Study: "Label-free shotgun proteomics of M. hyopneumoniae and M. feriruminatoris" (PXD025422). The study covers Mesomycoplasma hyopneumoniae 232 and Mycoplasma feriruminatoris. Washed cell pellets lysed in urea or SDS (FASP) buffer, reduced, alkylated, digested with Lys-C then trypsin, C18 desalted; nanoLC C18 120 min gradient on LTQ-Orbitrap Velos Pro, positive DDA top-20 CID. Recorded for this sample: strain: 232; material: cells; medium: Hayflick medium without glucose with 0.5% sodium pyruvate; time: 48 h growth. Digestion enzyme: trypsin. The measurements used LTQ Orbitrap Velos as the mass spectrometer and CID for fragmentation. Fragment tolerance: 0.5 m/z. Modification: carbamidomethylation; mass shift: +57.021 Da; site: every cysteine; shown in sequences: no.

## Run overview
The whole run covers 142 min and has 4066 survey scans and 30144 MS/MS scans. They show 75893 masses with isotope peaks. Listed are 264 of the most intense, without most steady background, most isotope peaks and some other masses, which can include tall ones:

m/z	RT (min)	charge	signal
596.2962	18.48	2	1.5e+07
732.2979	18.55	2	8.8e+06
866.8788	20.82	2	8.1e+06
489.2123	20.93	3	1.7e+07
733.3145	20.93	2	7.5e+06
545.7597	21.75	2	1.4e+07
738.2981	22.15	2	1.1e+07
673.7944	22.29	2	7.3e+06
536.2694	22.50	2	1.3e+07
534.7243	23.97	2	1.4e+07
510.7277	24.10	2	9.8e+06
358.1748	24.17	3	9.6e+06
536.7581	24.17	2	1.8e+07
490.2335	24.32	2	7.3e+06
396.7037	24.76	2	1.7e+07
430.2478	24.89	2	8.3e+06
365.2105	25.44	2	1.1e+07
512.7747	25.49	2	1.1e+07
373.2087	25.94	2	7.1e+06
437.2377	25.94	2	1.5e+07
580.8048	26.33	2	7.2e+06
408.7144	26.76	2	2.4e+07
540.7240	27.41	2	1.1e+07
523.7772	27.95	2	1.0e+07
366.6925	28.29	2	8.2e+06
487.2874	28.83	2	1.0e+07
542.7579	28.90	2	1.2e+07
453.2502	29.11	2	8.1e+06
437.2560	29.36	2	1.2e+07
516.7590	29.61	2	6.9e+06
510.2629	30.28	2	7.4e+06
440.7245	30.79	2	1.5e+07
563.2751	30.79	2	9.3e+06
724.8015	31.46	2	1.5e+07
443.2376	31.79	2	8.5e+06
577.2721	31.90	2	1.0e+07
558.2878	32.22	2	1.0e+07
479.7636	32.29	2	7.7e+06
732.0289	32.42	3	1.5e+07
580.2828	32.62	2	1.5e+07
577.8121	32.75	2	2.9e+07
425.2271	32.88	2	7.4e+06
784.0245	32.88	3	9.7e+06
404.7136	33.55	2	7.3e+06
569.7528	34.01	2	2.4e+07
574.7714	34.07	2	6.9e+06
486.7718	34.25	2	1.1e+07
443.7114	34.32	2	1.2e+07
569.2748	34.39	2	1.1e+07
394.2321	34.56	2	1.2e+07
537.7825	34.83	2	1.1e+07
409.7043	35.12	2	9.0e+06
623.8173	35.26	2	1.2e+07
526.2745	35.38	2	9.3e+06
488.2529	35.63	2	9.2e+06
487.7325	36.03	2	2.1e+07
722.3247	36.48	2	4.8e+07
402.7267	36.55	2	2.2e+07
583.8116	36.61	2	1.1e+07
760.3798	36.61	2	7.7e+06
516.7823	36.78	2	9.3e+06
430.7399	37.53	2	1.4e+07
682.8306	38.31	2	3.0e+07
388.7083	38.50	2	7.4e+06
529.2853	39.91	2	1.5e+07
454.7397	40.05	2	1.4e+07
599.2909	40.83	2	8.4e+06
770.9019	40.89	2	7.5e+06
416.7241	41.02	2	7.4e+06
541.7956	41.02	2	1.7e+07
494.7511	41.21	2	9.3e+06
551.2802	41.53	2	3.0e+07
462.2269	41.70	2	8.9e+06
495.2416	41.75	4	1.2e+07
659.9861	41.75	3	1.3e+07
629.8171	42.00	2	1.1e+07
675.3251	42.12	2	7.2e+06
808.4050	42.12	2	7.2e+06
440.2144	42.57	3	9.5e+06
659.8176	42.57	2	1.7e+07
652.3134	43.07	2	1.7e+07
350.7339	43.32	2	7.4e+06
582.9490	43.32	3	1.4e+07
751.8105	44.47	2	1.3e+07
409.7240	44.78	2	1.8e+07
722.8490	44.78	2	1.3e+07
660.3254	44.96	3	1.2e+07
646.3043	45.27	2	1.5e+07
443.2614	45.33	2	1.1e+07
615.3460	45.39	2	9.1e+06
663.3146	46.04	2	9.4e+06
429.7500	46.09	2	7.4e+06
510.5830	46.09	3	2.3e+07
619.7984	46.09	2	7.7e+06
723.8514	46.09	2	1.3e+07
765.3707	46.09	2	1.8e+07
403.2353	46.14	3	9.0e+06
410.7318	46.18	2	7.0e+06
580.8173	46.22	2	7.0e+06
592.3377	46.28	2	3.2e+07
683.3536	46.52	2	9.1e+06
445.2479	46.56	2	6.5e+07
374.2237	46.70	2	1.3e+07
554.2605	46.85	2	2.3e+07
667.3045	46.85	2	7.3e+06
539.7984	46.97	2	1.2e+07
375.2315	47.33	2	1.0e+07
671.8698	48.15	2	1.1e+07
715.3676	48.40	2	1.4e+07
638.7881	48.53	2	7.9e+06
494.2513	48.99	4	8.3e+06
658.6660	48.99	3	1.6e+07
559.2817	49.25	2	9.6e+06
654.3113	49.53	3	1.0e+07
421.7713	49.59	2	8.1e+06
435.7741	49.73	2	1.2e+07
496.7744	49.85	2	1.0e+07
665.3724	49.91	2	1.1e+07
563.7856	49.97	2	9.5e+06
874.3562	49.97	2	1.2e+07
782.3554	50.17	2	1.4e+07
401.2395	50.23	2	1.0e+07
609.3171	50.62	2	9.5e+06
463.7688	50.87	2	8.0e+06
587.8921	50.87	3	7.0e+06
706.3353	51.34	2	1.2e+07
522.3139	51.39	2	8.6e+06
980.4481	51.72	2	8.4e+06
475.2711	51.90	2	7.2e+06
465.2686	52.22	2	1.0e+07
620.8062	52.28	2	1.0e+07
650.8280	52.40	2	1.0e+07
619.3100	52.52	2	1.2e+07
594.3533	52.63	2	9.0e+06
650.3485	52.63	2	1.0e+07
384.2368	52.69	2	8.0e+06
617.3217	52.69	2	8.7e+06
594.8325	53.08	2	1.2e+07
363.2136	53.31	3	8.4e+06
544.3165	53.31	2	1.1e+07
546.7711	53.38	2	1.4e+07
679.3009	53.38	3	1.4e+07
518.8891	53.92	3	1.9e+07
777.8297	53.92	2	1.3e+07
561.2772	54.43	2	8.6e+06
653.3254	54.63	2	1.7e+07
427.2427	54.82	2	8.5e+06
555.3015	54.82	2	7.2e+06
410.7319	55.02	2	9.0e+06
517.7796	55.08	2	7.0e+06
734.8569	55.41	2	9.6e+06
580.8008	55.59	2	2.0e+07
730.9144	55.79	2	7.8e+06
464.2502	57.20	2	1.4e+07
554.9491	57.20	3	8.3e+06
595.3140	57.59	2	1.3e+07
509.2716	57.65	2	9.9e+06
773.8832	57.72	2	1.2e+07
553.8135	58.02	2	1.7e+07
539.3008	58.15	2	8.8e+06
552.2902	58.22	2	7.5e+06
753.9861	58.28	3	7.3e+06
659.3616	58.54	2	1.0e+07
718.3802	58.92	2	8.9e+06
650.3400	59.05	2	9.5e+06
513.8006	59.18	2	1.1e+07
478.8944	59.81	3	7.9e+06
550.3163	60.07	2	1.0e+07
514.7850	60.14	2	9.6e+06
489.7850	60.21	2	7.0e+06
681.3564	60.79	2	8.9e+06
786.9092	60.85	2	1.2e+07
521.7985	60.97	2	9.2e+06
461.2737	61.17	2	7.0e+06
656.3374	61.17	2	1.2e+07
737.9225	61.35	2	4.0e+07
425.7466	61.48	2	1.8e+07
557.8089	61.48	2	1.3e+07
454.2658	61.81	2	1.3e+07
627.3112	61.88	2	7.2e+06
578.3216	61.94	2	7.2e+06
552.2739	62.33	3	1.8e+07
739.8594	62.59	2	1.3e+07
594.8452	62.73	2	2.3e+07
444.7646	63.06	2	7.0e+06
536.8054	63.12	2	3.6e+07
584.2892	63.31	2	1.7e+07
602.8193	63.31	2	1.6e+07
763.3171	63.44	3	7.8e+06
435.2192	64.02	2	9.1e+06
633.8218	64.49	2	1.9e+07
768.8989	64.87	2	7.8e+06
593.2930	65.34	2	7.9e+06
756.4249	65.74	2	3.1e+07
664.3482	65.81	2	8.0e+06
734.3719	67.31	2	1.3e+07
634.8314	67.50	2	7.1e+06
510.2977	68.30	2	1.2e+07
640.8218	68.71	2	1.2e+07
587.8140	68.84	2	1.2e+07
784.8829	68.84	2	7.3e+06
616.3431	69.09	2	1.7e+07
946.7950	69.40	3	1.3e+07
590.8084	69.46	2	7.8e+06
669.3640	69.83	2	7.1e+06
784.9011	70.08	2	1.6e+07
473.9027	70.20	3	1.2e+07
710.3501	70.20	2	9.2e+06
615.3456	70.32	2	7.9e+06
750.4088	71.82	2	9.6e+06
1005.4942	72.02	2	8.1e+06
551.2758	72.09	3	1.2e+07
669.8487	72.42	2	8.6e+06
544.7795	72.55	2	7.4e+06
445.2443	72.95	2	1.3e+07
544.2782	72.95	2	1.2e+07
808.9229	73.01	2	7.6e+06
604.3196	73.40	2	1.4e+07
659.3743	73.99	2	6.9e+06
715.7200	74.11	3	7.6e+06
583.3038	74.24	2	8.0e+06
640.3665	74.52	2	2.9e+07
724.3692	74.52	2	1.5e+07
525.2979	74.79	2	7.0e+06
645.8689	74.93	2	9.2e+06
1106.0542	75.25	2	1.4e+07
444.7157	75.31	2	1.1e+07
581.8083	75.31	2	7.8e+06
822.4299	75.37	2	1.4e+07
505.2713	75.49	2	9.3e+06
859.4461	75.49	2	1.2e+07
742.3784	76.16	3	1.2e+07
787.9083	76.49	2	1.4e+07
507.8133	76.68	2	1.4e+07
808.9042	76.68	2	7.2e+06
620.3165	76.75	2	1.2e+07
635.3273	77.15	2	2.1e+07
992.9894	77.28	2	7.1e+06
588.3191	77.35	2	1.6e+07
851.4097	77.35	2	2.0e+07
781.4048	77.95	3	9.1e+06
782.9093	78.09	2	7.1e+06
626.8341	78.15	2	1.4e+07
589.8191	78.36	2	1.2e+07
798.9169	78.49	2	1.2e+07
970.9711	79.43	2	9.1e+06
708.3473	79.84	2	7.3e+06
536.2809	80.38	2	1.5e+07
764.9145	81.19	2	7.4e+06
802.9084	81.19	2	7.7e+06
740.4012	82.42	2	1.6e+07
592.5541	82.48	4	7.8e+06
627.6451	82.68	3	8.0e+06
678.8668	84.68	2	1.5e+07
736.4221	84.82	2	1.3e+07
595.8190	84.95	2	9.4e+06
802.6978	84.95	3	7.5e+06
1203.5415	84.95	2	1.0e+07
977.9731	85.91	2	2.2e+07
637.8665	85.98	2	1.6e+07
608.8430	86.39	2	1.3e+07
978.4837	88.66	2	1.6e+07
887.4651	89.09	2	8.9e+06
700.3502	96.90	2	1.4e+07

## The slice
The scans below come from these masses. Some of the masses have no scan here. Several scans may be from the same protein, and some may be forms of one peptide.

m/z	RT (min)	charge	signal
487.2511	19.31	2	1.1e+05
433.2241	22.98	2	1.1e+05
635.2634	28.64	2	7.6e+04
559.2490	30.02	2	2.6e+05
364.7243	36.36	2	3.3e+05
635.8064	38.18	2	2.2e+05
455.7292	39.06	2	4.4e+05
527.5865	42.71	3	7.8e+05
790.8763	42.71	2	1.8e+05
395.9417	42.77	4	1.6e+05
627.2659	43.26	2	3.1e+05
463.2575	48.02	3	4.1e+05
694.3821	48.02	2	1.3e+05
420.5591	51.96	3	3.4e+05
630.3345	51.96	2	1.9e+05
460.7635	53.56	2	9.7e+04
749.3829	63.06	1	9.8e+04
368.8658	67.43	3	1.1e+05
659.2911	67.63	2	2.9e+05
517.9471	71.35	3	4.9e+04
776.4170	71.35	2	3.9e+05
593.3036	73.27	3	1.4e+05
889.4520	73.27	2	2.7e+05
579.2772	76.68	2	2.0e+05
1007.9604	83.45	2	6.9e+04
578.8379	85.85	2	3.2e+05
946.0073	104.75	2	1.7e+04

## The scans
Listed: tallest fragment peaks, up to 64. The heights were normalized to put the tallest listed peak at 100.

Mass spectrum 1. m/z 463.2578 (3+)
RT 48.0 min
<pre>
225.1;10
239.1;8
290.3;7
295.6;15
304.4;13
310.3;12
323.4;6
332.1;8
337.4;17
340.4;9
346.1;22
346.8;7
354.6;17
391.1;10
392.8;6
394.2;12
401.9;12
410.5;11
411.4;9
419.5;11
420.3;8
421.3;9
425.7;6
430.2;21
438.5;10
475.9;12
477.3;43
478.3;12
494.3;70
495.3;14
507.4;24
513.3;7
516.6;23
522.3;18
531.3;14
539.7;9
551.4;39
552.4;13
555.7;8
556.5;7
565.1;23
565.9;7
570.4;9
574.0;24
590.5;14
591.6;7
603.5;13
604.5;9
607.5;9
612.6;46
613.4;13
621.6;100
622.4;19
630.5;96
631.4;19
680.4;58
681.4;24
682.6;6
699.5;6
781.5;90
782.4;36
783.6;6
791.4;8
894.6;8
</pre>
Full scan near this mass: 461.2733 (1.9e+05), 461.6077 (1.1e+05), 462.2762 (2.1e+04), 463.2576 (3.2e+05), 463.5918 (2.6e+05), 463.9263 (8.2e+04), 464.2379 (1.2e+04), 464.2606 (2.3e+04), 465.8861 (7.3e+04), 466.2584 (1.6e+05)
Proposed sequence: KLDHLTELQYK
Certainty: 99%
Runners-up: none in contention
Fragment matches: 225.1 is b2-NH3, 304.4 is b5^2, 310.3 is y2, 419.5 is b7^2, 475.9 is b8^2, 477.3 is b4-NH3, 478.3 is b4-NH3 13C, 494.3 is b4, 495.3 is b4 13C, 516.6 is y8^2, 539.7 is b9^2, 551.4 is y4, 552.4 is y4 13C, 574.0 is y9^2, 607.5 is b5, 612.6 is b10-H2O^2, 621.6 is b10^2, 630.5 is y10^2, 680.4 is y5, 681.4 is y5 13C, 781.5 is y6, 782.4 is y6 13C, 894.6 is y7

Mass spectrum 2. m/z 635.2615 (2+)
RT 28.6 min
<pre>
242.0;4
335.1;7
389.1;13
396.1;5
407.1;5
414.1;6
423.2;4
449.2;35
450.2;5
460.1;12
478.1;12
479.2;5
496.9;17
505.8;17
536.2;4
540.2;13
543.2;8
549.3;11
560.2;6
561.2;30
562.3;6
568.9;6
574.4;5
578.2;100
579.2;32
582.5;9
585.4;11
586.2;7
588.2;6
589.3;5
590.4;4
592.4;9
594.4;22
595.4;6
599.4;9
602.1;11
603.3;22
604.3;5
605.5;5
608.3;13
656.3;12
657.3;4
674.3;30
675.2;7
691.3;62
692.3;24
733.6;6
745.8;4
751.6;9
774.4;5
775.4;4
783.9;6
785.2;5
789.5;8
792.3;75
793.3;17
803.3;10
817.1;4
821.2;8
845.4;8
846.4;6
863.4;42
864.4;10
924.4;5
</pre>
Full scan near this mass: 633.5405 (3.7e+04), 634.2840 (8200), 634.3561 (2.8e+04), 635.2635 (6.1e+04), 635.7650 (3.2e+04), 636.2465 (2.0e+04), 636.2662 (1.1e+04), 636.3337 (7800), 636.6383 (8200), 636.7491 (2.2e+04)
Proposed sequence: DGSM[Oxidation]ATIENCR
Certainty: 99%
Runners-up: none in contention
Fragment matches: 242.0 is b3-H2O, 335.1 is y2, 389.1 is b4-H2O, 407.1 is b4, 449.2 is y3, 460.1 is b5-H2O, 478.1 is b5, 505.8 is y8^2, 549.3 is y9^2, 560.2 is y4-H2O, 561.2 is b6-H2O or y4-NH3, 578.2 is y4, 674.3 is b7-H2O or y5-NH3, 691.3 is y5, 692.3 is b7, 774.4 is y6-H2O, 792.3 is y6, 793.3 is y6 13C, 803.3 is b8-H2O, 821.2 is b8, 845.4 is y7-H2O, 863.4 is y7, 864.4 is y7 13C

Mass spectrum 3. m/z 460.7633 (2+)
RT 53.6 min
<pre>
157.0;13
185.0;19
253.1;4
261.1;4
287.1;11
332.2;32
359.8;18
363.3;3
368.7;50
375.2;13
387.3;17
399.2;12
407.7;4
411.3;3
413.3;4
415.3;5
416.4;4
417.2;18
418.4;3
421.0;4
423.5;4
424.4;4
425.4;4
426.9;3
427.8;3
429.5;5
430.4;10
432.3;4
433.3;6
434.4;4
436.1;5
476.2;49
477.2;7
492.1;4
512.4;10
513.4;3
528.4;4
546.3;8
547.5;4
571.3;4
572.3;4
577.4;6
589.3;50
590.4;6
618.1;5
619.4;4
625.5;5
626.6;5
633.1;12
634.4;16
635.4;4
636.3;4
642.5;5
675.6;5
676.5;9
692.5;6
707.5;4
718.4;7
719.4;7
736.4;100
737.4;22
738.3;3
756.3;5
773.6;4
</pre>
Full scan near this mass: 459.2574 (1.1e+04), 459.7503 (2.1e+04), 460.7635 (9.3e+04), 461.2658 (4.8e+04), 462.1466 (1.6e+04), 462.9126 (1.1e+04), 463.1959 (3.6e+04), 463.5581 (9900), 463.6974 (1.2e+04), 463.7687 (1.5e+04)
Proposed sequence: ALFLTNNK
Certainty: 99%
Runners-up: none in contention
Fragment matches: 157.0 is a2, 185.0 is b2, 261.1 is y2, 332.2 is b3, 359.8 is y6-H2O^2, 368.7 is y6^2, 375.2 is y3, 417.2 is a4, 476.2 is y4, 477.2 is y4 13C, 546.3 is b5, 571.3 is y5-H2O, 589.3 is y5, 590.4 is y5 13C, 718.4 is y6-H2O, 736.4 is y6, 737.4 is y6 13C, 756.3 is b7-H2O

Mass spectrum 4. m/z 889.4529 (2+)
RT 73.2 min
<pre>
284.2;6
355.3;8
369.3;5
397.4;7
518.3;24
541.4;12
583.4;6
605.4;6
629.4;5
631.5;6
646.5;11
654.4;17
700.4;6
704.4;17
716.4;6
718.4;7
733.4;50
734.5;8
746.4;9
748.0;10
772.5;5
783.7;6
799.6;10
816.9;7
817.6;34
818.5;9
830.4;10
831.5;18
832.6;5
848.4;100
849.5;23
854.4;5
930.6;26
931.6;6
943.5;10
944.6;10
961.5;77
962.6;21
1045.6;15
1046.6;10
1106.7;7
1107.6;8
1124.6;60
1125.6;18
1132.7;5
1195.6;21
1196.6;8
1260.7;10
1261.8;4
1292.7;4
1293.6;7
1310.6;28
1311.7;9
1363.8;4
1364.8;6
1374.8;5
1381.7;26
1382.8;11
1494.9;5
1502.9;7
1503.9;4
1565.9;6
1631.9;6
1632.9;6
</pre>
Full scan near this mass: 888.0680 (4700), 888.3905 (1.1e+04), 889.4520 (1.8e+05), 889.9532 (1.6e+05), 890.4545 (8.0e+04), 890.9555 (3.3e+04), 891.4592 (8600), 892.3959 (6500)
Proposed sequence: VIAIADAYLDSQNQEK
Certainty: 99%
Runners-up: none in contention
Fragment matches: 284.2 is b3, 369.3 is a4, 397.4 is b4, 518.3 is y4, 583.4 is b6, 629.4 is y5-NH3, 646.5 is y5, 654.4 is b7, 716.4 is y6-NH3, 733.4 is y6, 734.5 is y6 13C, 748.0 is y13^2, 783.7 is y14^2, 799.6 is b8-H2O, 817.6 is b8, 818.5 is b8 13C, 830.4 is y7-H2O, 848.4 is y7, 849.5 is y7 13C, 930.6 is b9, 931.6 is b9 13C, 943.5 is y8-H2O, 944.6 is y8-NH3, 961.5 is y8, 962.6 is y8 13C, 1045.6 is b10, 1046.6 is b10 13C, 1106.7 is y9-H2O, 1107.6 is y9-NH3, 1124.6 is y9, 1125.6 is y9 13C, 1132.7 is b11, 1195.6 is y10, 1196.6 is y10 13C, 1260.7 is b12, 1261.8 is b12 13C, 1292.7 is y11-H2O, 1293.6 is y11-NH3, 1310.6 is y11, 1311.7 is y11 13C, 1363.8 is y12-H2O, 1364.8 is y12-NH3, 1374.8 is b13, 1381.7 is y12, 1382.8 is y12 13C, 1494.9 is y13, 1502.9 is b14, 1503.9 is b14 13C, 1565.9 is y14, 1631.9 is b15, 1632.9 is b15 13C

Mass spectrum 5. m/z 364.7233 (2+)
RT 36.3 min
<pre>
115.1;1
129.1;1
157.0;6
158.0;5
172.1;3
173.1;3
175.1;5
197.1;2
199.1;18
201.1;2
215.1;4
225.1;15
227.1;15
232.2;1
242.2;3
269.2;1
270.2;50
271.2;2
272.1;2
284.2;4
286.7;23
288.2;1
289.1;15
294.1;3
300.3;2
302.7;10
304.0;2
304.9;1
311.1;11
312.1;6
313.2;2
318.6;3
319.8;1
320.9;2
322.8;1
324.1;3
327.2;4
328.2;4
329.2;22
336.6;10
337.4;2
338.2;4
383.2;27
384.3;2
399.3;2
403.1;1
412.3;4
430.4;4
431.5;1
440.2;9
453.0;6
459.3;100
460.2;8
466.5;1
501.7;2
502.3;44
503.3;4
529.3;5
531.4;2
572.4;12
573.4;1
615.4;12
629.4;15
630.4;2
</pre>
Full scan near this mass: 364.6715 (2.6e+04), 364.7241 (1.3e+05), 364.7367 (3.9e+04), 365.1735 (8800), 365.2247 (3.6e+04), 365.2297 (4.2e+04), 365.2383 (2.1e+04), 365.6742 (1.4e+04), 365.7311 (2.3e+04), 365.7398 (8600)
Proposed sequence: VGIIGGGR
Certainty: 95%
Runners-up: none in contention
Fragment matches: 157.0 is b2, 175.1 is y1, 215.1 is y2-NH3, 242.2 is a3, 270.2 is b3, 272.1 is y3-NH3, 286.7 is y6^2, 289.1 is y3, 329.2 is y4-NH3, 383.2 is b4, 384.3 is b4 13C, 440.2 is b5, 459.3 is y5, 460.2 is y5 13C, 572.4 is y6, 573.4 is y6 13C, 629.4 is y7, 630.4 is y7 13C

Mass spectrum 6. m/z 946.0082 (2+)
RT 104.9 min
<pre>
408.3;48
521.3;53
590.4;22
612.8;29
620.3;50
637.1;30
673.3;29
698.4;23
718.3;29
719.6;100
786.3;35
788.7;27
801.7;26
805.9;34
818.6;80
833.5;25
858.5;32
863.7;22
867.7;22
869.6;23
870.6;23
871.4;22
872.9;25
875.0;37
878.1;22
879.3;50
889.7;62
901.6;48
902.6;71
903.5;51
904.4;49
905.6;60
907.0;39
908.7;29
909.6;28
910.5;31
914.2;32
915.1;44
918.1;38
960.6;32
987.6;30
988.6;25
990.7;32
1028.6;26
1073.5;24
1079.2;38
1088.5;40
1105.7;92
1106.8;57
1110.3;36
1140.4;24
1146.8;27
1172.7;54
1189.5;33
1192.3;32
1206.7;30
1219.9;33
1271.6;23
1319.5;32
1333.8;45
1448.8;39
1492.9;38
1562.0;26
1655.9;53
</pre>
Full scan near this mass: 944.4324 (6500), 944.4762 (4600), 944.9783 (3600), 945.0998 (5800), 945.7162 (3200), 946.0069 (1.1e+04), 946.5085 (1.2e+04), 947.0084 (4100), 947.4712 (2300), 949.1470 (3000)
Proposed sequence: ISELDDIDTAVVVLNFK
Certainty: 99%
Runners-up: none in contention
Fragment matches: 408.3 is y3, 521.3 is y4, 673.3 is b6, 719.6 is y6, 801.7 is y7-NH3, 818.6 is y7, 889.7 is y8, 901.6 is b8, 990.7 is y9, 1073.5 is b10, 1105.7 is y10, 1106.8 is y10 13C, 1172.7 is b11, 1271.6 is b12, 1333.8 is y12, 1448.8 is y13, 1562.0 is y14

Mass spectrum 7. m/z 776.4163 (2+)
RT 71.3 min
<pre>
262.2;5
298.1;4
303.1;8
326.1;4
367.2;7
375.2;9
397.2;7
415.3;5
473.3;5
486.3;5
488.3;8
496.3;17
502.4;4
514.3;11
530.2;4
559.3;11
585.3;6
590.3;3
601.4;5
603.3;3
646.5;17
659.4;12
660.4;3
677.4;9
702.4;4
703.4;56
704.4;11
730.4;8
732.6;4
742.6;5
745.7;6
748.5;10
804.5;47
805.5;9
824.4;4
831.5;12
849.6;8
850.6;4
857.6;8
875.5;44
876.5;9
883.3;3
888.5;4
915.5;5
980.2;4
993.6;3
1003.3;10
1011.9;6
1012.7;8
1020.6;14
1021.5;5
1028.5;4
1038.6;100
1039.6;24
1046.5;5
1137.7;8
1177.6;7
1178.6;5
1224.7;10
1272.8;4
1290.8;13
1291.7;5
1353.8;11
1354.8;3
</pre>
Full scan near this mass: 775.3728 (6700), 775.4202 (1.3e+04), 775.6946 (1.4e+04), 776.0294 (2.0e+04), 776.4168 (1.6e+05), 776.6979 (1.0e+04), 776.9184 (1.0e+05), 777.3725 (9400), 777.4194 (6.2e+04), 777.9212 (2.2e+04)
Proposed sequence: VVESVYATGSALIDK
Certainty: 99%
Runners-up: none in contention
Fragment matches: 262.2 is y2, 375.2 is y3, 397.2 is b4-H2O, 415.3 is b4, 486.3 is a5, 488.3 is y4, 496.3 is b5-H2O, 514.3 is b5, 559.3 is y5, 646.5 is y6, 659.4 is b6-H2O, 660.4 is b6-H2O 13C, 677.4 is b6, 703.4 is y7, 704.4 is y7 13C, 730.4 is b7-H2O, 748.5 is b7, 804.5 is y8, 805.5 is y8 13C, 831.5 is b8-H2O, 849.6 is b8, 850.6 is b8 13C, 857.6 is y9-H2O, 875.5 is y9, 876.5 is y9 13C, 888.5 is b9-H2O, 993.6 is b10, 1020.6 is y10-H2O, 1038.6 is y10, 1039.6 is y10 13C, 1046.5 is b11-H2O, 1137.7 is y11, 1177.6 is b12, 1178.6 is b12 13C, 1224.7 is y12, 1272.8 is b13-H2O, 1290.8 is b13, 1291.7 is b13 13C, 1353.8 is y13, 1354.8 is y13 13C

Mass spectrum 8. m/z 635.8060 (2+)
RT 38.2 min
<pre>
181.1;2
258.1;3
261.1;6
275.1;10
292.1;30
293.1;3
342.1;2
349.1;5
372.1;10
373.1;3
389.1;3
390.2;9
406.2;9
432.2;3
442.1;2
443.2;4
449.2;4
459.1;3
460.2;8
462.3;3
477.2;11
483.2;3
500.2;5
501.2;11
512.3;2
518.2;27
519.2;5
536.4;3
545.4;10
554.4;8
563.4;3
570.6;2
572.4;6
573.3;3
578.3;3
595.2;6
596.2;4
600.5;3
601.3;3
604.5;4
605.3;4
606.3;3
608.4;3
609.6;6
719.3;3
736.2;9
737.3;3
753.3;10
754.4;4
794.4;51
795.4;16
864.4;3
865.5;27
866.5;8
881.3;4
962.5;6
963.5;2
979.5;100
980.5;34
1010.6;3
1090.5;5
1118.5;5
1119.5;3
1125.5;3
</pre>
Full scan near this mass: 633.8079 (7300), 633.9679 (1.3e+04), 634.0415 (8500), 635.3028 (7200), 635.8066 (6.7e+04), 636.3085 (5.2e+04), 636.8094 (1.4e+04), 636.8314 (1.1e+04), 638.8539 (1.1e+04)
Proposed sequence: YQNAYIQENK
Certainty: 99%
Runners-up: none in contention
Fragment matches: 261.1 is y2, 275.1 is b2-NH3, 292.1 is b2, 372.1 is y3-H2O, 389.1 is b3-NH3, 390.2 is y3, 406.2 is b3, 449.2 is a4, 459.1 is b4-H2O, 460.2 is b4-NH3, 477.2 is b4, 500.2 is y4-H2O, 501.2 is y4-NH3, 518.2 is y4, 519.2 is y4 13C, 545.4 is y9-H2O^2, 554.4 is y9^2, 736.2 is b6-NH3, 737.3 is b6-NH3 13C, 753.3 is b6, 754.4 is b6 13C, 794.4 is y6, 795.4 is y6 13C, 864.4 is b7-NH3, 865.5 is y7, 866.5 is y7 13C, 881.3 is b7, 962.5 is y8-NH3, 963.5 is y8-NH3 13C, 979.5 is y8, 980.5 is y8 13C, 1010.6 is b8, 1090.5 is y9-NH3

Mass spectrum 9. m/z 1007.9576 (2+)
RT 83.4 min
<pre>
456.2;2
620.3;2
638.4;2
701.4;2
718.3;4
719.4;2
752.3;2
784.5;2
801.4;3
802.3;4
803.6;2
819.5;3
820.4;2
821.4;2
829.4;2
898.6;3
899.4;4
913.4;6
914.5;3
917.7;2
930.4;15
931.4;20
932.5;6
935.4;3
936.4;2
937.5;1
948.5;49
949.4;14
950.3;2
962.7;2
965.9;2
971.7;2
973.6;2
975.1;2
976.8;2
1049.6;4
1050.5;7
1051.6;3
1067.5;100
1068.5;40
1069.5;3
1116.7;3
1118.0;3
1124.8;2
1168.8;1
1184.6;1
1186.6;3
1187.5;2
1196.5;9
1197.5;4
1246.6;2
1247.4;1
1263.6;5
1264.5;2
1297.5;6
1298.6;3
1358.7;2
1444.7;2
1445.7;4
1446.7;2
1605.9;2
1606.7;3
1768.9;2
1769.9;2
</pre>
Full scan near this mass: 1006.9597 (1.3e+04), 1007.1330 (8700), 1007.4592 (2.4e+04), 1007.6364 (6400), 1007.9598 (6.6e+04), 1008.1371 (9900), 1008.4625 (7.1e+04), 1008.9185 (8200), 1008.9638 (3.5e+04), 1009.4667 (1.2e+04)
Proposed sequence: VTQQNFTEPAFDNLYNN
Certainty: 99%
Runners-up: none in contention
Fragment matches: 701.4 is b6-NH3, 718.3 is b6, 719.4 is b6 13C, 752.3 is y6, 801.4 is b7-H2O, 802.3 is b7-NH3, 819.5 is b7, 820.4 is b7 13C, 899.4 is y7, 930.4 is b8-H2O, 931.4 is b8-NH3, 932.5 is b8-NH3 13C, 948.5 is b8, 949.4 is b8 13C, 1049.6 is y9-H2O, 1050.5 is y9-NH3, 1051.6 is y9-NH3 13C, 1067.5 is y9, 1068.5 is y9 13C, 1116.7 is b10, 1196.5 is y10, 1197.5 is y10 13C, 1246.6 is b11-NH3, 1247.4 is b11-NH3 13C, 1263.6 is b11, 1264.5 is b11 13C, 1297.5 is y11, 1298.6 is y11 13C, 1444.7 is y12, 1768.9 is b15, 1769.9 is b15 13C

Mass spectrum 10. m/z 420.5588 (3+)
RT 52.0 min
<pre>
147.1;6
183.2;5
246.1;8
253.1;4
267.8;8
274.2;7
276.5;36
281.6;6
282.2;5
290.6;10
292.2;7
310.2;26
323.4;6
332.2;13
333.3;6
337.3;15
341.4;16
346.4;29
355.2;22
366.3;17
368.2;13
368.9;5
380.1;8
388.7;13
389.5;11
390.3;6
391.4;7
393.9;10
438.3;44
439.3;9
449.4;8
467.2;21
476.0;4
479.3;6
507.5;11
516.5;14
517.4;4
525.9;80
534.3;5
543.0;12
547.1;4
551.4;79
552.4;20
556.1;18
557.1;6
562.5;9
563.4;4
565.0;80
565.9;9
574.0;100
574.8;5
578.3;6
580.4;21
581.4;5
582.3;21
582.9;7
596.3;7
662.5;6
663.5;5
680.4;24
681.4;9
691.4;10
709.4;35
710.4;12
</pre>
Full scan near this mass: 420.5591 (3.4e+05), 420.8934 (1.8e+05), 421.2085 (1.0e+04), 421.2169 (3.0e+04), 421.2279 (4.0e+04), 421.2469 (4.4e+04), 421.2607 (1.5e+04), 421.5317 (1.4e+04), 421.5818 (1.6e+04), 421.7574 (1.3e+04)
Against scan 1, this peptide measures about 128.10 Da lighter. Recurring here: that scan's y2, y4, y5, y8^2 and y9^2. Moved by the same mass, divided by the ion's charge: that scan's b4 to 366.3 (b3 here), b5 to 479.3 (b4 here), b7^2 to 355.2 (b6^2 here).
Proposed sequence: LDHLTELQYK
Certainty: 99%
Runners-up: none in contention
Fragment matches: 147.1 is y1, 276.5 is y4^2, 290.6 is b5^2, 292.2 is y2-H2O, 310.2 is y2, 346.4 is b6-H2O^2, 355.2 is b6^2, 366.3 is b3, 391.4 is y6^2, 438.3 is y3, 439.3 is y3 13C, 479.3 is b4, 507.5 is y8-H2O^2, 516.5 is y8^2, 534.3 is y4-NH3, 551.4 is y4, 552.4 is y4 13C, 565.0 is y9-H2O^2, 574.0 is y9^2, 580.4 is b5, 581.4 is b5 13C, 680.4 is y5, 681.4 is y5 13C, 691.4 is b6-H2O, 709.4 is b6, 710.4 is b6 13C

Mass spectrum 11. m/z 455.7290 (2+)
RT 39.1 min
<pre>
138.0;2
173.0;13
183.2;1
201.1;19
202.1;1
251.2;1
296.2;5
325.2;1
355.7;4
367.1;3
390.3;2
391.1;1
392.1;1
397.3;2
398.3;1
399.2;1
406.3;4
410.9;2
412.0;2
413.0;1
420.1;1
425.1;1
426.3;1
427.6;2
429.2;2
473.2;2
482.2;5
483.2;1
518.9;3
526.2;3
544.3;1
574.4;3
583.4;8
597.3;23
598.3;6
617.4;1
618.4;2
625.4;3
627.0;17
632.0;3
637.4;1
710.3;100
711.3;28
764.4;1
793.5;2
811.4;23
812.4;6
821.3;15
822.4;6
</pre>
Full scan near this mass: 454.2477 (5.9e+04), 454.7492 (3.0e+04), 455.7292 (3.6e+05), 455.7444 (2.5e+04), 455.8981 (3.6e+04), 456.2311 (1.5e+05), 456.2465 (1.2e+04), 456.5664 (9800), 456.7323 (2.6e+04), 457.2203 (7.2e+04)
Proposed sequence: VTIDDGYK
Certainty: 98%
Runners-up: none in contention
Fragment matches: 173.0 is a2, 201.1 is b2, 296.2 is b3-H2O, 355.7 is y6^2, 367.1 is y3, 397.3 is y7-H2O^2, 406.3 is y7^2, 429.2 is b4, 482.2 is y4, 483.2 is y4 13C, 526.2 is b5-H2O, 597.3 is y5, 598.3 is y5 13C, 710.3 is y6, 711.3 is y6 13C, 811.4 is y7, 812.4 is y7 13C

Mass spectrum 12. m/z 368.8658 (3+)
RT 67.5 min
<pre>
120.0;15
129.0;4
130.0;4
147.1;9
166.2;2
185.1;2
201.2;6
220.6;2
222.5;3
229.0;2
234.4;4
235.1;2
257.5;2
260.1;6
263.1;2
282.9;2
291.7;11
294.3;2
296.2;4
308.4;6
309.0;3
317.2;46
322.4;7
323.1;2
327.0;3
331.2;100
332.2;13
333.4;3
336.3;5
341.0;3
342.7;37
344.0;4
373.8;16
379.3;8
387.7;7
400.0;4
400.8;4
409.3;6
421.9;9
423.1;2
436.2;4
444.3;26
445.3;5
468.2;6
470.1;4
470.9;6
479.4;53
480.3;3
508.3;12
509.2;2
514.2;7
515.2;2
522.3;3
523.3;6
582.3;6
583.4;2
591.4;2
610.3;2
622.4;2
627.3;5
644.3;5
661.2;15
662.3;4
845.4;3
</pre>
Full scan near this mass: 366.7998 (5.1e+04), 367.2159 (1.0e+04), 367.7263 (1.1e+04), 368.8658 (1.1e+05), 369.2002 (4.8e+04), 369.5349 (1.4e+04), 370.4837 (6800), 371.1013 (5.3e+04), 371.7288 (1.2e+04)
Proposed sequence: FDHNFLALK
Certainty: 99%
Runners-up: none in contention
Fragment matches: 120.0 is immonium F, 129.0 is y1-H2O, 130.0 is y1-NH3, 147.1 is y1, 235.1 is a2, 260.1 is y2, 263.1 is b2, 296.2 is y5^2, 331.2 is y3, 387.7 is b6^2, 421.9 is y7^2, 444.3 is y4, 445.3 is y4 13C, 479.4 is y8^2, 514.2 is b4, 515.2 is b4 13C, 591.4 is y5, 661.2 is b5, 662.3 is b5 13C, 845.4 is b7

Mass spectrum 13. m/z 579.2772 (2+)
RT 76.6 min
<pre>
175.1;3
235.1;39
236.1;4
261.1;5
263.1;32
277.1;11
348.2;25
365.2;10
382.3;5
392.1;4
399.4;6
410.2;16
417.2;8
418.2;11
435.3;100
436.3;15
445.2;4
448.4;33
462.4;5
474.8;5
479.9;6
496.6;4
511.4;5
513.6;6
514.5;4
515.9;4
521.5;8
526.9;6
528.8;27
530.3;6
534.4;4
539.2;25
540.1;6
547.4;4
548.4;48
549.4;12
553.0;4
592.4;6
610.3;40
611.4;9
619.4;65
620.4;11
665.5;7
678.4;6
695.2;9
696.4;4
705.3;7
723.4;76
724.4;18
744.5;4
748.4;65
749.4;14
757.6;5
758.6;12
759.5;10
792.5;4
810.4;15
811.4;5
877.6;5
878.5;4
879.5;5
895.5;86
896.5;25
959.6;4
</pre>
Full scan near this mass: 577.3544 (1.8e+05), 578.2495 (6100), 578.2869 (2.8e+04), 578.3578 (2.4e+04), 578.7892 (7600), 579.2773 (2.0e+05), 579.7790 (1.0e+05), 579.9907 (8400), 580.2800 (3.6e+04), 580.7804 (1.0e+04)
Proposed sequence: DFFEAISSNK
Certainty: 99%
Runners-up: none in contention
Fragment matches: 235.1 is a2, 261.1 is y2, 263.1 is b2, 348.2 is y3, 382.3 is a3, 392.1 is b3-H2O, 410.2 is b3, 418.2 is y4-NH3, 435.3 is y4, 436.3 is y4 13C, 448.4 is y8^2, 530.3 is y5-H2O, 539.2 is b4, 540.1 is b4 13C, 548.4 is y5, 549.4 is y5 13C, 592.4 is b5-H2O, 610.3 is b5, 611.4 is b5 13C, 619.4 is y6, 620.4 is y6 13C, 705.3 is b6-H2O, 723.4 is b6, 724.4 is b6 13C, 748.4 is y7, 749.4 is y7 13C, 792.5 is b7-H2O, 810.4 is b7, 811.4 is b7 13C, 877.6 is y8-H2O, 879.5 is b8-H2O, 895.5 is y8, 896.5 is y8 13C

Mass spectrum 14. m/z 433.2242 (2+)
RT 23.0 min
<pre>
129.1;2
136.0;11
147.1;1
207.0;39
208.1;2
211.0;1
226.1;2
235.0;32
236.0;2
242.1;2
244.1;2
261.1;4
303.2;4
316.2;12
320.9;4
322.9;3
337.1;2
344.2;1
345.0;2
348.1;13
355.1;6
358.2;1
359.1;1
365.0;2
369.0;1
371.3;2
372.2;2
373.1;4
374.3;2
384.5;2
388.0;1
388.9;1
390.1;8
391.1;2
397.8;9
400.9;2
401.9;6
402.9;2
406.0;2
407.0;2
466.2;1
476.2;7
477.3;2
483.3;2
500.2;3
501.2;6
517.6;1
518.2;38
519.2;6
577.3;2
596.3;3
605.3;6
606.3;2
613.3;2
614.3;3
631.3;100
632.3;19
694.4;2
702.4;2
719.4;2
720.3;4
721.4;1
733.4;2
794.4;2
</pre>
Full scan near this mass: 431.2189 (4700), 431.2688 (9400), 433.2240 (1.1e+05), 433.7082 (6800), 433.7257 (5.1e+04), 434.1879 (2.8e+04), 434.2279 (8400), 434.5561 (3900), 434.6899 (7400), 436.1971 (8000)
Compared with scan 8, this peptide measures about 405.16 Da lighter. The peaks in common include that scan's y2, y3, y4 and y6. Moved by the same mass: scan 8's b6 to 348.1 (b3 here), b7 to 476.2 (b4 here), b8 to 605.3 (b5 here).
Proposed sequence: AYIQENK
Certainty: 99%
Runners-up: none in contention
Fragment matches: 136.0 is immonium Y, 207.0 is a2, 235.0 is b2, 261.1 is y2, 316.2 is y5^2, 348.1 is b3, 372.2 is y3-H2O, 373.1 is y3-NH3, 390.1 is y3, 391.1 is y3 13C, 397.8 is y6^2, 476.2 is b4, 477.3 is b4 13C, 500.2 is y4-H2O, 501.2 is y4-NH3, 518.2 is y4, 519.2 is y4 13C, 605.3 is b5, 606.3 is b5 13C, 613.3 is y5-H2O, 614.3 is y5-NH3, 631.3 is y5, 632.3 is y5 13C, 719.4 is b6, 794.4 is y6

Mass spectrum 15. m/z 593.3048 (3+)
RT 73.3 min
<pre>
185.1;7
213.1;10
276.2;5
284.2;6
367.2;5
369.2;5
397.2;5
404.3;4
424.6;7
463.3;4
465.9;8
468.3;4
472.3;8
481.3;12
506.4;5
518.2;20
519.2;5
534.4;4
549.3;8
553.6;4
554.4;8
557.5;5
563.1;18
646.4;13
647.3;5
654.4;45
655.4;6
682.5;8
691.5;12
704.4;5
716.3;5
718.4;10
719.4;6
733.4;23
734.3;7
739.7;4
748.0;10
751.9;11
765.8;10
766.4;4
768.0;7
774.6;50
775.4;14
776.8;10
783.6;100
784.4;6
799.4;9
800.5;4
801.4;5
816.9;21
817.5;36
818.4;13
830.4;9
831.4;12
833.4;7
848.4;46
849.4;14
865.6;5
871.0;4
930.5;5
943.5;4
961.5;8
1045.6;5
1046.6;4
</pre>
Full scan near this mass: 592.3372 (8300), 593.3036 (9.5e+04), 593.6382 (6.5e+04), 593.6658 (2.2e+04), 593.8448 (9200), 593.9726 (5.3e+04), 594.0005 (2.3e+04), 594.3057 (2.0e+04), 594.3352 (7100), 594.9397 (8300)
Same neutral mass as scan 4, at another charge and at about the same time. Shared peaks include that scan's b10, y4, y5, y6, y7, y8, y13^2 and y14^2.
Proposed sequence: VIAIADAYLDSQNQEK
Certainty: 99%
Runners-up: none in contention
Fragment matches: 185.1 is a2, 213.1 is b2, 276.2 is y2, 284.2 is b3, 367.2 is y6^2, 404.3 is y3, 465.9 is b9^2, 468.3 is b5, 481.3 is y8^2, 518.2 is y4, 519.2 is y4 13C, 563.1 is y9^2, 646.4 is y5, 647.3 is y5 13C, 654.4 is b7, 655.4 is b7 13C, 691.5 is y12^2, 716.3 is y6-NH3, 733.4 is y6, 734.3 is y6 13C, 748.0 is y13^2, 751.9 is b14^2, 783.6 is y14^2, 799.4 is b8-H2O, 800.5 is b8-H2O 13C, 816.9 is b15^2, 817.5 is b8, 818.4 is b8 13C, 830.4 is y7-H2O, 848.4 is y7, 849.4 is y7 13C, 930.5 is b9, 943.5 is y8-H2O, 961.5 is y8, 1045.6 is b10, 1046.6 is b10 13C

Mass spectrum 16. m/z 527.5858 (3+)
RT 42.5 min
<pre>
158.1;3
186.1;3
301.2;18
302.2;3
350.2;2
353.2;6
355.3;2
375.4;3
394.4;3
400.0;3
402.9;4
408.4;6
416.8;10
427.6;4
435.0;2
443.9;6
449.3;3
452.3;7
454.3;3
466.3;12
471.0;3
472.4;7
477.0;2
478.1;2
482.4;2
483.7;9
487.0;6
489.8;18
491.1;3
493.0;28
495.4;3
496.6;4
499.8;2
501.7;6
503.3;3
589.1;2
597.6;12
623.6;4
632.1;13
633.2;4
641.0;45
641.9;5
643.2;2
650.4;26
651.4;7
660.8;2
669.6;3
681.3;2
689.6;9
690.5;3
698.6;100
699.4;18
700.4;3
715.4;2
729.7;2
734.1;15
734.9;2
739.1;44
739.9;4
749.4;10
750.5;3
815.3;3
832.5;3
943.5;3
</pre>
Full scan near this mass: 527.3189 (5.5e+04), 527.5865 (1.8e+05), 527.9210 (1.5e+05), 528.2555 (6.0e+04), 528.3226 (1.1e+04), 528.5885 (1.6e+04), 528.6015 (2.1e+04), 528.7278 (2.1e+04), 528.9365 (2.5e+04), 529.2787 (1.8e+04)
Proposed sequence: NADSHLGHVFSDGPK
Certainty: 99%
Runners-up: none in contention
Fragment matches: 158.1 is a2, 186.1 is b2, 301.2 is y3 or b3, 375.4 is y7^2, 416.8 is b8^2, 443.9 is y8^2, 466.3 is b9^2 or y13^3, 472.4 is y9^2, 483.7 is y14-H2O^3, 489.8 is y14^3, 503.3 is y5, 597.6 is y11^2, 641.0 is y12^2 or b12^2, 650.4 is y6, 651.4 is y6 13C, 689.6 is y13-H2O^2, 698.6 is y13^2, 734.1 is y14^2, 749.4 is y7, 750.5 is y7 13C, 832.5 is b8, 943.5 is y9

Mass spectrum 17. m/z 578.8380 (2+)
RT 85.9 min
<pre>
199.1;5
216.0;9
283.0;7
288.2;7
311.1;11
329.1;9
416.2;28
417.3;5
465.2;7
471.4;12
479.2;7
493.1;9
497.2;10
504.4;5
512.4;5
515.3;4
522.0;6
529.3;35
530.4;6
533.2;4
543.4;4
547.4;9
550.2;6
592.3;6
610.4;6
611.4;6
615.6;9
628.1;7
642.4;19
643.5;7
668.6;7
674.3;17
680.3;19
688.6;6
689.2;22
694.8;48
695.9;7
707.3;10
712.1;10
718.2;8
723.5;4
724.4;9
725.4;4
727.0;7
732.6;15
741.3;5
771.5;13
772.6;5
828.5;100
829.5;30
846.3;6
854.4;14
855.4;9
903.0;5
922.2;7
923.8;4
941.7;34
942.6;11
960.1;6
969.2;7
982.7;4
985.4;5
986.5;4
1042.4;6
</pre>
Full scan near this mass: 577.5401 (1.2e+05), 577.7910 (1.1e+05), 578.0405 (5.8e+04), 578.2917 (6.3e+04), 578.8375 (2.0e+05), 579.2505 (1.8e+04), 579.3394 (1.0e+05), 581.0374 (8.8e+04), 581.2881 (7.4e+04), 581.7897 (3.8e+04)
Proposed sequence: NTIGEILQLR
Certainty: 99%
Runners-up: none in contention
Fragment matches: 199.1 is b2-NH3, 216.0 is b2, 288.2 is y2, 311.1 is b3-H2O, 329.1 is b3, 416.2 is y3, 417.3 is y3 13C, 471.4 is y8^2, 497.2 is b5-H2O, 515.3 is b5, 522.0 is y9^2, 529.3 is y4, 530.4 is y4 13C, 610.4 is b6-H2O, 642.4 is y5, 643.5 is y5 13C, 723.5 is b7-H2O, 724.4 is b7-NH3, 725.4 is b7-NH3 13C, 741.3 is b7, 771.5 is y6, 772.6 is y6 13C, 828.5 is y7, 829.5 is y7 13C, 941.7 is y8, 942.6 is y8 13C, 982.7 is b9

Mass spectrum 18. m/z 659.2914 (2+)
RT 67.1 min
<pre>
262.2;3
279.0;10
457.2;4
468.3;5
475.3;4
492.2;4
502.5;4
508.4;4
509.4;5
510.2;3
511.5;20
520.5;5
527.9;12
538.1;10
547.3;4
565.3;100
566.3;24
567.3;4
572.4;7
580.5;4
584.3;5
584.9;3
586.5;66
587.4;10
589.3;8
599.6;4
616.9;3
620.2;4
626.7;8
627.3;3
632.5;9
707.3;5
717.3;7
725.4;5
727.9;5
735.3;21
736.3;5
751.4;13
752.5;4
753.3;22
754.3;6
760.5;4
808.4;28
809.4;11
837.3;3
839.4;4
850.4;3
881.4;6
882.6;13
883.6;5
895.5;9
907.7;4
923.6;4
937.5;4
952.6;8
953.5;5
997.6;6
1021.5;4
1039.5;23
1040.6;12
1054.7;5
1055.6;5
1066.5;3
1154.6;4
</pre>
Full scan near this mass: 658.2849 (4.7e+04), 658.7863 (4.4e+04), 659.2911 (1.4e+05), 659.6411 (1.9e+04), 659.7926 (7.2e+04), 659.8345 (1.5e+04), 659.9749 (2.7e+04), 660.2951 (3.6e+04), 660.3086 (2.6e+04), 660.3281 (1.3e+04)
Proposed sequence: YDSGSGWPSFSK
Certainty: 99%
Runners-up: none in contention
Fragment matches: 279.0 is b2, 468.3 is y4, 492.2 is b5-H2O, 510.2 is b5, 511.5 is y10-H2O^2, 547.3 is y5-H2O, 565.3 is y5, 566.3 is y5 13C, 567.3 is b6, 725.4 is a7, 735.3 is b7-H2O, 736.3 is b7-H2O 13C, 751.4 is y6, 752.5 is y6 13C, 753.3 is b7, 754.3 is b7 13C, 808.4 is y7, 809.4 is y7 13C, 850.4 is b8, 895.5 is y8, 937.5 is b9, 952.6 is y9, 953.5 is y9 13C, 1021.5 is y10-H2O, 1039.5 is y10, 1040.6 is y10 13C, 1066.5 is b10-H2O, 1154.6 is y11

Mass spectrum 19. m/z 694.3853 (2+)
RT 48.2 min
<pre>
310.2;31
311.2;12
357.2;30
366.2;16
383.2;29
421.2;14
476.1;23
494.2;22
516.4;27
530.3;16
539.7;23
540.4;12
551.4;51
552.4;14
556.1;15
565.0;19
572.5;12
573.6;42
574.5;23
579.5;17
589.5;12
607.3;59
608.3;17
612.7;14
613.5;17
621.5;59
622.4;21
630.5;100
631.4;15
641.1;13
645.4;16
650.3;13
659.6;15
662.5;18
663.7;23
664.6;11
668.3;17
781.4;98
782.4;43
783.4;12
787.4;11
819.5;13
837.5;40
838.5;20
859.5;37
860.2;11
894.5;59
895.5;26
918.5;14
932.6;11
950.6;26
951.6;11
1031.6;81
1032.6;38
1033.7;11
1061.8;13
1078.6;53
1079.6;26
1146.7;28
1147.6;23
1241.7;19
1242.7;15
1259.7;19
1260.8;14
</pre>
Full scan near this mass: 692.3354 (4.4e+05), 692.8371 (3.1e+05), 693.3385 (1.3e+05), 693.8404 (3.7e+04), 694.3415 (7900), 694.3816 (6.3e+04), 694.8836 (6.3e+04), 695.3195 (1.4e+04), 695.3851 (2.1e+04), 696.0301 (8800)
The same neutral mass as scan 1, at another charge and at about the same time. Recurring here: that scan's b4, b5, y2, y4, y6, y7, y8^2 and y10^2.
Proposed sequence: KLDHLTELQYK
Certainty: 99%
Runners-up: none in contention
Fragment matches: 310.2 is y2, 357.2 is b3, 421.2 is y3-NH3, 494.2 is b4, 516.4 is y8^2, 551.4 is y4, 552.4 is y4 13C, 607.3 is b5, 608.3 is b5 13C, 621.5 is b10^2 or y10-H2O^2, 630.5 is y10^2, 781.4 is y6, 782.4 is y6 13C, 819.5 is b7-H2O, 837.5 is b7, 838.5 is b7 13C, 894.5 is y7, 895.5 is y7 13C, 932.6 is b8-H2O, 950.6 is b8, 951.6 is b8 13C, 1031.6 is y8, 1032.6 is y8 13C, 1078.6 is b9, 1079.6 is b9 13C, 1146.7 is y9, 1147.6 is y9 13C, 1241.7 is b10, 1259.7 is y10, 1260.8 is y10 13C

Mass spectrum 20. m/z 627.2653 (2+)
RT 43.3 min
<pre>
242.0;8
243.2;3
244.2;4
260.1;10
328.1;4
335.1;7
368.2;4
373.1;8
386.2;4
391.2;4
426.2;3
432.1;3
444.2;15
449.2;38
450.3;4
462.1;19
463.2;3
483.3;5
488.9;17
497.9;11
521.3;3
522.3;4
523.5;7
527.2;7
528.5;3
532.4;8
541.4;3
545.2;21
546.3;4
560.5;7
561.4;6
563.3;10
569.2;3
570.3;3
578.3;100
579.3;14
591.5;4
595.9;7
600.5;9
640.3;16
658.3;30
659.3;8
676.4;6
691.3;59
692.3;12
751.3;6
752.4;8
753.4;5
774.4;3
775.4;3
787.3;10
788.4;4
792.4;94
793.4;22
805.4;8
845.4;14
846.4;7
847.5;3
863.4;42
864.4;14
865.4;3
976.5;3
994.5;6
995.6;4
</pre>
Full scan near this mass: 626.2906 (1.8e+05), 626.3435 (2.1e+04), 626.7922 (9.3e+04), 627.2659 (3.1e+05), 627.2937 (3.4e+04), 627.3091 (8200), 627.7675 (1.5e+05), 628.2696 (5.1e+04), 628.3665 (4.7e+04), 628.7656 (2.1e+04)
Against scan 2, this peptide measures about 15.99 Da lighter. Recurring here: that scan's y2, y3, y4, y5, y6 and y7. Moved by the same mass, divided by the ion's charge: that scan's b4 to 391.2, b5 to 462.1, b7 to 676.4, b8 to 805.4, y8^2 to 497.9.
Proposed sequence: DGSMATIENCR
Certainty: 99%
Runners-up: none in contention
Fragment matches: 242.0 is b3-H2O, 260.1 is b3, 335.1 is y2, 373.1 is b4-H2O, 391.2 is b4, 444.2 is b5-H2O, 449.2 is y3, 450.3 is y3 13C, 462.1 is b5, 463.2 is b5 13C, 488.9 is y8-H2O^2, 497.9 is y8^2, 532.4 is y9-H2O^2, 541.4 is y9^2, 545.2 is b6-H2O, 546.3 is b6-H2O 13C, 563.3 is b6, 578.3 is y4, 579.3 is y4 13C, 658.3 is b7-H2O, 659.3 is b7-H2O 13C, 676.4 is b7, 691.3 is y5, 692.3 is y5 13C, 774.4 is y6-H2O, 775.4 is y6-NH3, 787.3 is b8-H2O, 788.4 is b8-H2O 13C, 792.4 is y6, 793.4 is y6 13C, 805.4 is b8, 845.4 is y7-H2O, 863.4 is y7, 864.4 is y7 13C, 976.5 is y8-H2O, 994.5 is y8, 995.6 is y8 13C

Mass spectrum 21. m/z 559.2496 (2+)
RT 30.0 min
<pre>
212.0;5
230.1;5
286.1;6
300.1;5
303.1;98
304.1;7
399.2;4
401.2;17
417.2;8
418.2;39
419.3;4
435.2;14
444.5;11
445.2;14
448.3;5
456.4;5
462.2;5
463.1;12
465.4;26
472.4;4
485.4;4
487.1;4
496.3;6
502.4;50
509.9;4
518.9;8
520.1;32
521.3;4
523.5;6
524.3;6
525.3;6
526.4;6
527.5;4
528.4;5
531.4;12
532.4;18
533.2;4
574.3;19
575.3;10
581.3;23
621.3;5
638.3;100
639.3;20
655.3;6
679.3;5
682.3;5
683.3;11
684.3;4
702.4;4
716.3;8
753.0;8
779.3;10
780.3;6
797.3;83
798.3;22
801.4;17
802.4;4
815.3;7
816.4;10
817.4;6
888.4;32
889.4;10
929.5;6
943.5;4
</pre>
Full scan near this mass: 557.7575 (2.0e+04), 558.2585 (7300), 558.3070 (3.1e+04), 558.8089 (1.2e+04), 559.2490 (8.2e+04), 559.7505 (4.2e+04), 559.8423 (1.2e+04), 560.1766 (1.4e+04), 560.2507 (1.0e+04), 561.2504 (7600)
Proposed sequence: QTSYGYDQR
Certainty: 99%
Runners-up: none in contention
Fragment matches: 212.0 is b2-H2O, 230.1 is b2, 286.1 is y2-NH3, 300.1 is b3-NH3, 303.1 is y2, 401.2 is y6^2 or y3-NH3, 418.2 is y3, 419.3 is y3 13C, 445.2 is y7^2, 462.2 is b4-H2O, 463.1 is b4-NH3, 581.3 is y4, 621.3 is y5-NH3, 638.3 is y5, 639.3 is y5 13C, 682.3 is b6-H2O, 683.3 is b6-NH3, 684.3 is b6-NH3 13C, 797.3 is b7-H2O, 801.4 is y6, 802.4 is y6 13C, 815.3 is b7, 888.4 is y7, 889.4 is y7 13C, 943.5 is b8

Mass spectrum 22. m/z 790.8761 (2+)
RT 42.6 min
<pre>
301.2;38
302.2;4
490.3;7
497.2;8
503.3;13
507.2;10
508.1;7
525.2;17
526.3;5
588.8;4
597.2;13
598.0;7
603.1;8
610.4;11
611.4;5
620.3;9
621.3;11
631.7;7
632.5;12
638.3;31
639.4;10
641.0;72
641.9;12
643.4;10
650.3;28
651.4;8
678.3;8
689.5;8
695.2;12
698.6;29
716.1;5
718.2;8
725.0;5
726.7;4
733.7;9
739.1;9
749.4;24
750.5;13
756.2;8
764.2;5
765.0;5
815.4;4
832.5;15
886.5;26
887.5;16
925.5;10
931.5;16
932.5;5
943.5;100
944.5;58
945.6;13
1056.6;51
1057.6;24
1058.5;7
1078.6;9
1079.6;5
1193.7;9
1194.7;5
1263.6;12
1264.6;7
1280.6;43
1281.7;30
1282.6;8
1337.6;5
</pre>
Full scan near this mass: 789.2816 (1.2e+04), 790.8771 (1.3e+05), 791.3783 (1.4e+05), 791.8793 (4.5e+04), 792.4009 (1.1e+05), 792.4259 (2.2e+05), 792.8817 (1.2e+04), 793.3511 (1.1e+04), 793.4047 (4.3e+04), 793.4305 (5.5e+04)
The same neutral mass as scan 16, at another charge and at about the same time. Recurring here: scan 16's b8, y5, y6, y7, y9 and y13^2.
Proposed sequence: NADSHLGHVFSDGPK
Certainty: 99%
Runners-up: none in contention
Fragment matches: 301.2 is b3 or y3, 497.2 is a5, 503.3 is y5, 507.2 is b5-H2O, 525.2 is b5, 526.3 is b5 13C, 610.4 is a6, 620.3 is b6-H2O, 621.3 is b6-NH3, 638.3 is b6, 639.4 is b6 13C, 641.0 is y12^2 or b12^2, 650.3 is y6, 651.4 is y6 13C, 678.3 is b7-NH3, 695.2 is b7, 698.6 is y13^2, 725.0 is y14-H2O^2, 749.4 is y7, 750.5 is y7 13C, 815.4 is b8-NH3, 832.5 is b8, 886.5 is y8, 887.5 is y8 13C, 925.5 is y9-H2O, 931.5 is b9, 932.5 is b9 13C, 943.5 is y9, 944.5 is y9 13C, 1056.6 is y10, 1057.6 is y10 13C, 1078.6 is b10, 1079.6 is b10 13C, 1193.7 is y11, 1194.7 is y11 13C, 1263.6 is b12-NH3 or y12-NH3, 1280.6 is y12 or b12, 1337.6 is b13

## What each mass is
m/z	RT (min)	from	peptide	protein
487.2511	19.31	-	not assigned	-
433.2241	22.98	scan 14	AYIQENK	mhp150
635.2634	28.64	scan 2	DGSM[Oxidation]ATIENCR	mhp150
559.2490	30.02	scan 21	QTSYGYDQR	mhp150
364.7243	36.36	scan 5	VGIIGGGR	mhp150
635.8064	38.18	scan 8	YQNAYIQENK	mhp150
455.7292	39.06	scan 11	VTIDDGYK	mhp150
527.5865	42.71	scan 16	NADSHLGHVFSDGPK	pmsR
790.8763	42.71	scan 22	NADSHLGHVFSDGPK	pmsR
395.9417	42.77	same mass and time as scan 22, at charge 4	NADSHLGHVFSDGPK	pmsR
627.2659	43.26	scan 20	DGSMATIENCR	mhp150
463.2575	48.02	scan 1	KLDHLTELQYK	pmsR
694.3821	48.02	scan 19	KLDHLTELQYK	pmsR
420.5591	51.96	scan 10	LDHLTELQYK	pmsR
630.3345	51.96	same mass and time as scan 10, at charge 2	LDHLTELQYK	pmsR
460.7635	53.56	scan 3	ALFLTNNK	mhp150
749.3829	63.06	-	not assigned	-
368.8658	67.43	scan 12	FDHNFLALK	mhp150
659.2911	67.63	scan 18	YDSGSGWPSFSK	pmsR
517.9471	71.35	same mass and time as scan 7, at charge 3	VVESVYATGSALIDK	mhp150
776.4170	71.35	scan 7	VVESVYATGSALIDK	mhp150
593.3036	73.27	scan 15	VIAIADAYLDSQNQEK	mhp150
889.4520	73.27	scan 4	VIAIADAYLDSQNQEK	mhp150
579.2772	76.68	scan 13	DFFEAISSNK	mhp150
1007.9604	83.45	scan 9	VTQQNFTEPAFDNLYNN	pmsR
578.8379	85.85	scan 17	NTIGEILQLR	mhp150
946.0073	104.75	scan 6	ISELDDIDTAVVVLNFK	mhp150

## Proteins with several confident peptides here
- Scans 1, 9, 10, 16, 18, 19 and 22: 5 peptides of peptide-methionine (R)-S-oxide reductase (pmsR, Q600B0, Mesomycoplasma hyopneumoniae). These scans cover residues 6-33, 56-67 and 93-107 of its 142 residues.
- Scans 2, 3, 4, 5, 6, 7, 8, 11, 12, 13, 14, 15, 17, 20 and 21: 13 peptides of Inositol 2-dehydrogenase (mhp150, Q601Q1, Mesomycoplasma hyopneumoniae). These scans cover residues 5-12, 30-45, 128-136, 142-151, 183-205, 207-243, 284-303 and 307-314 of its 339 residues.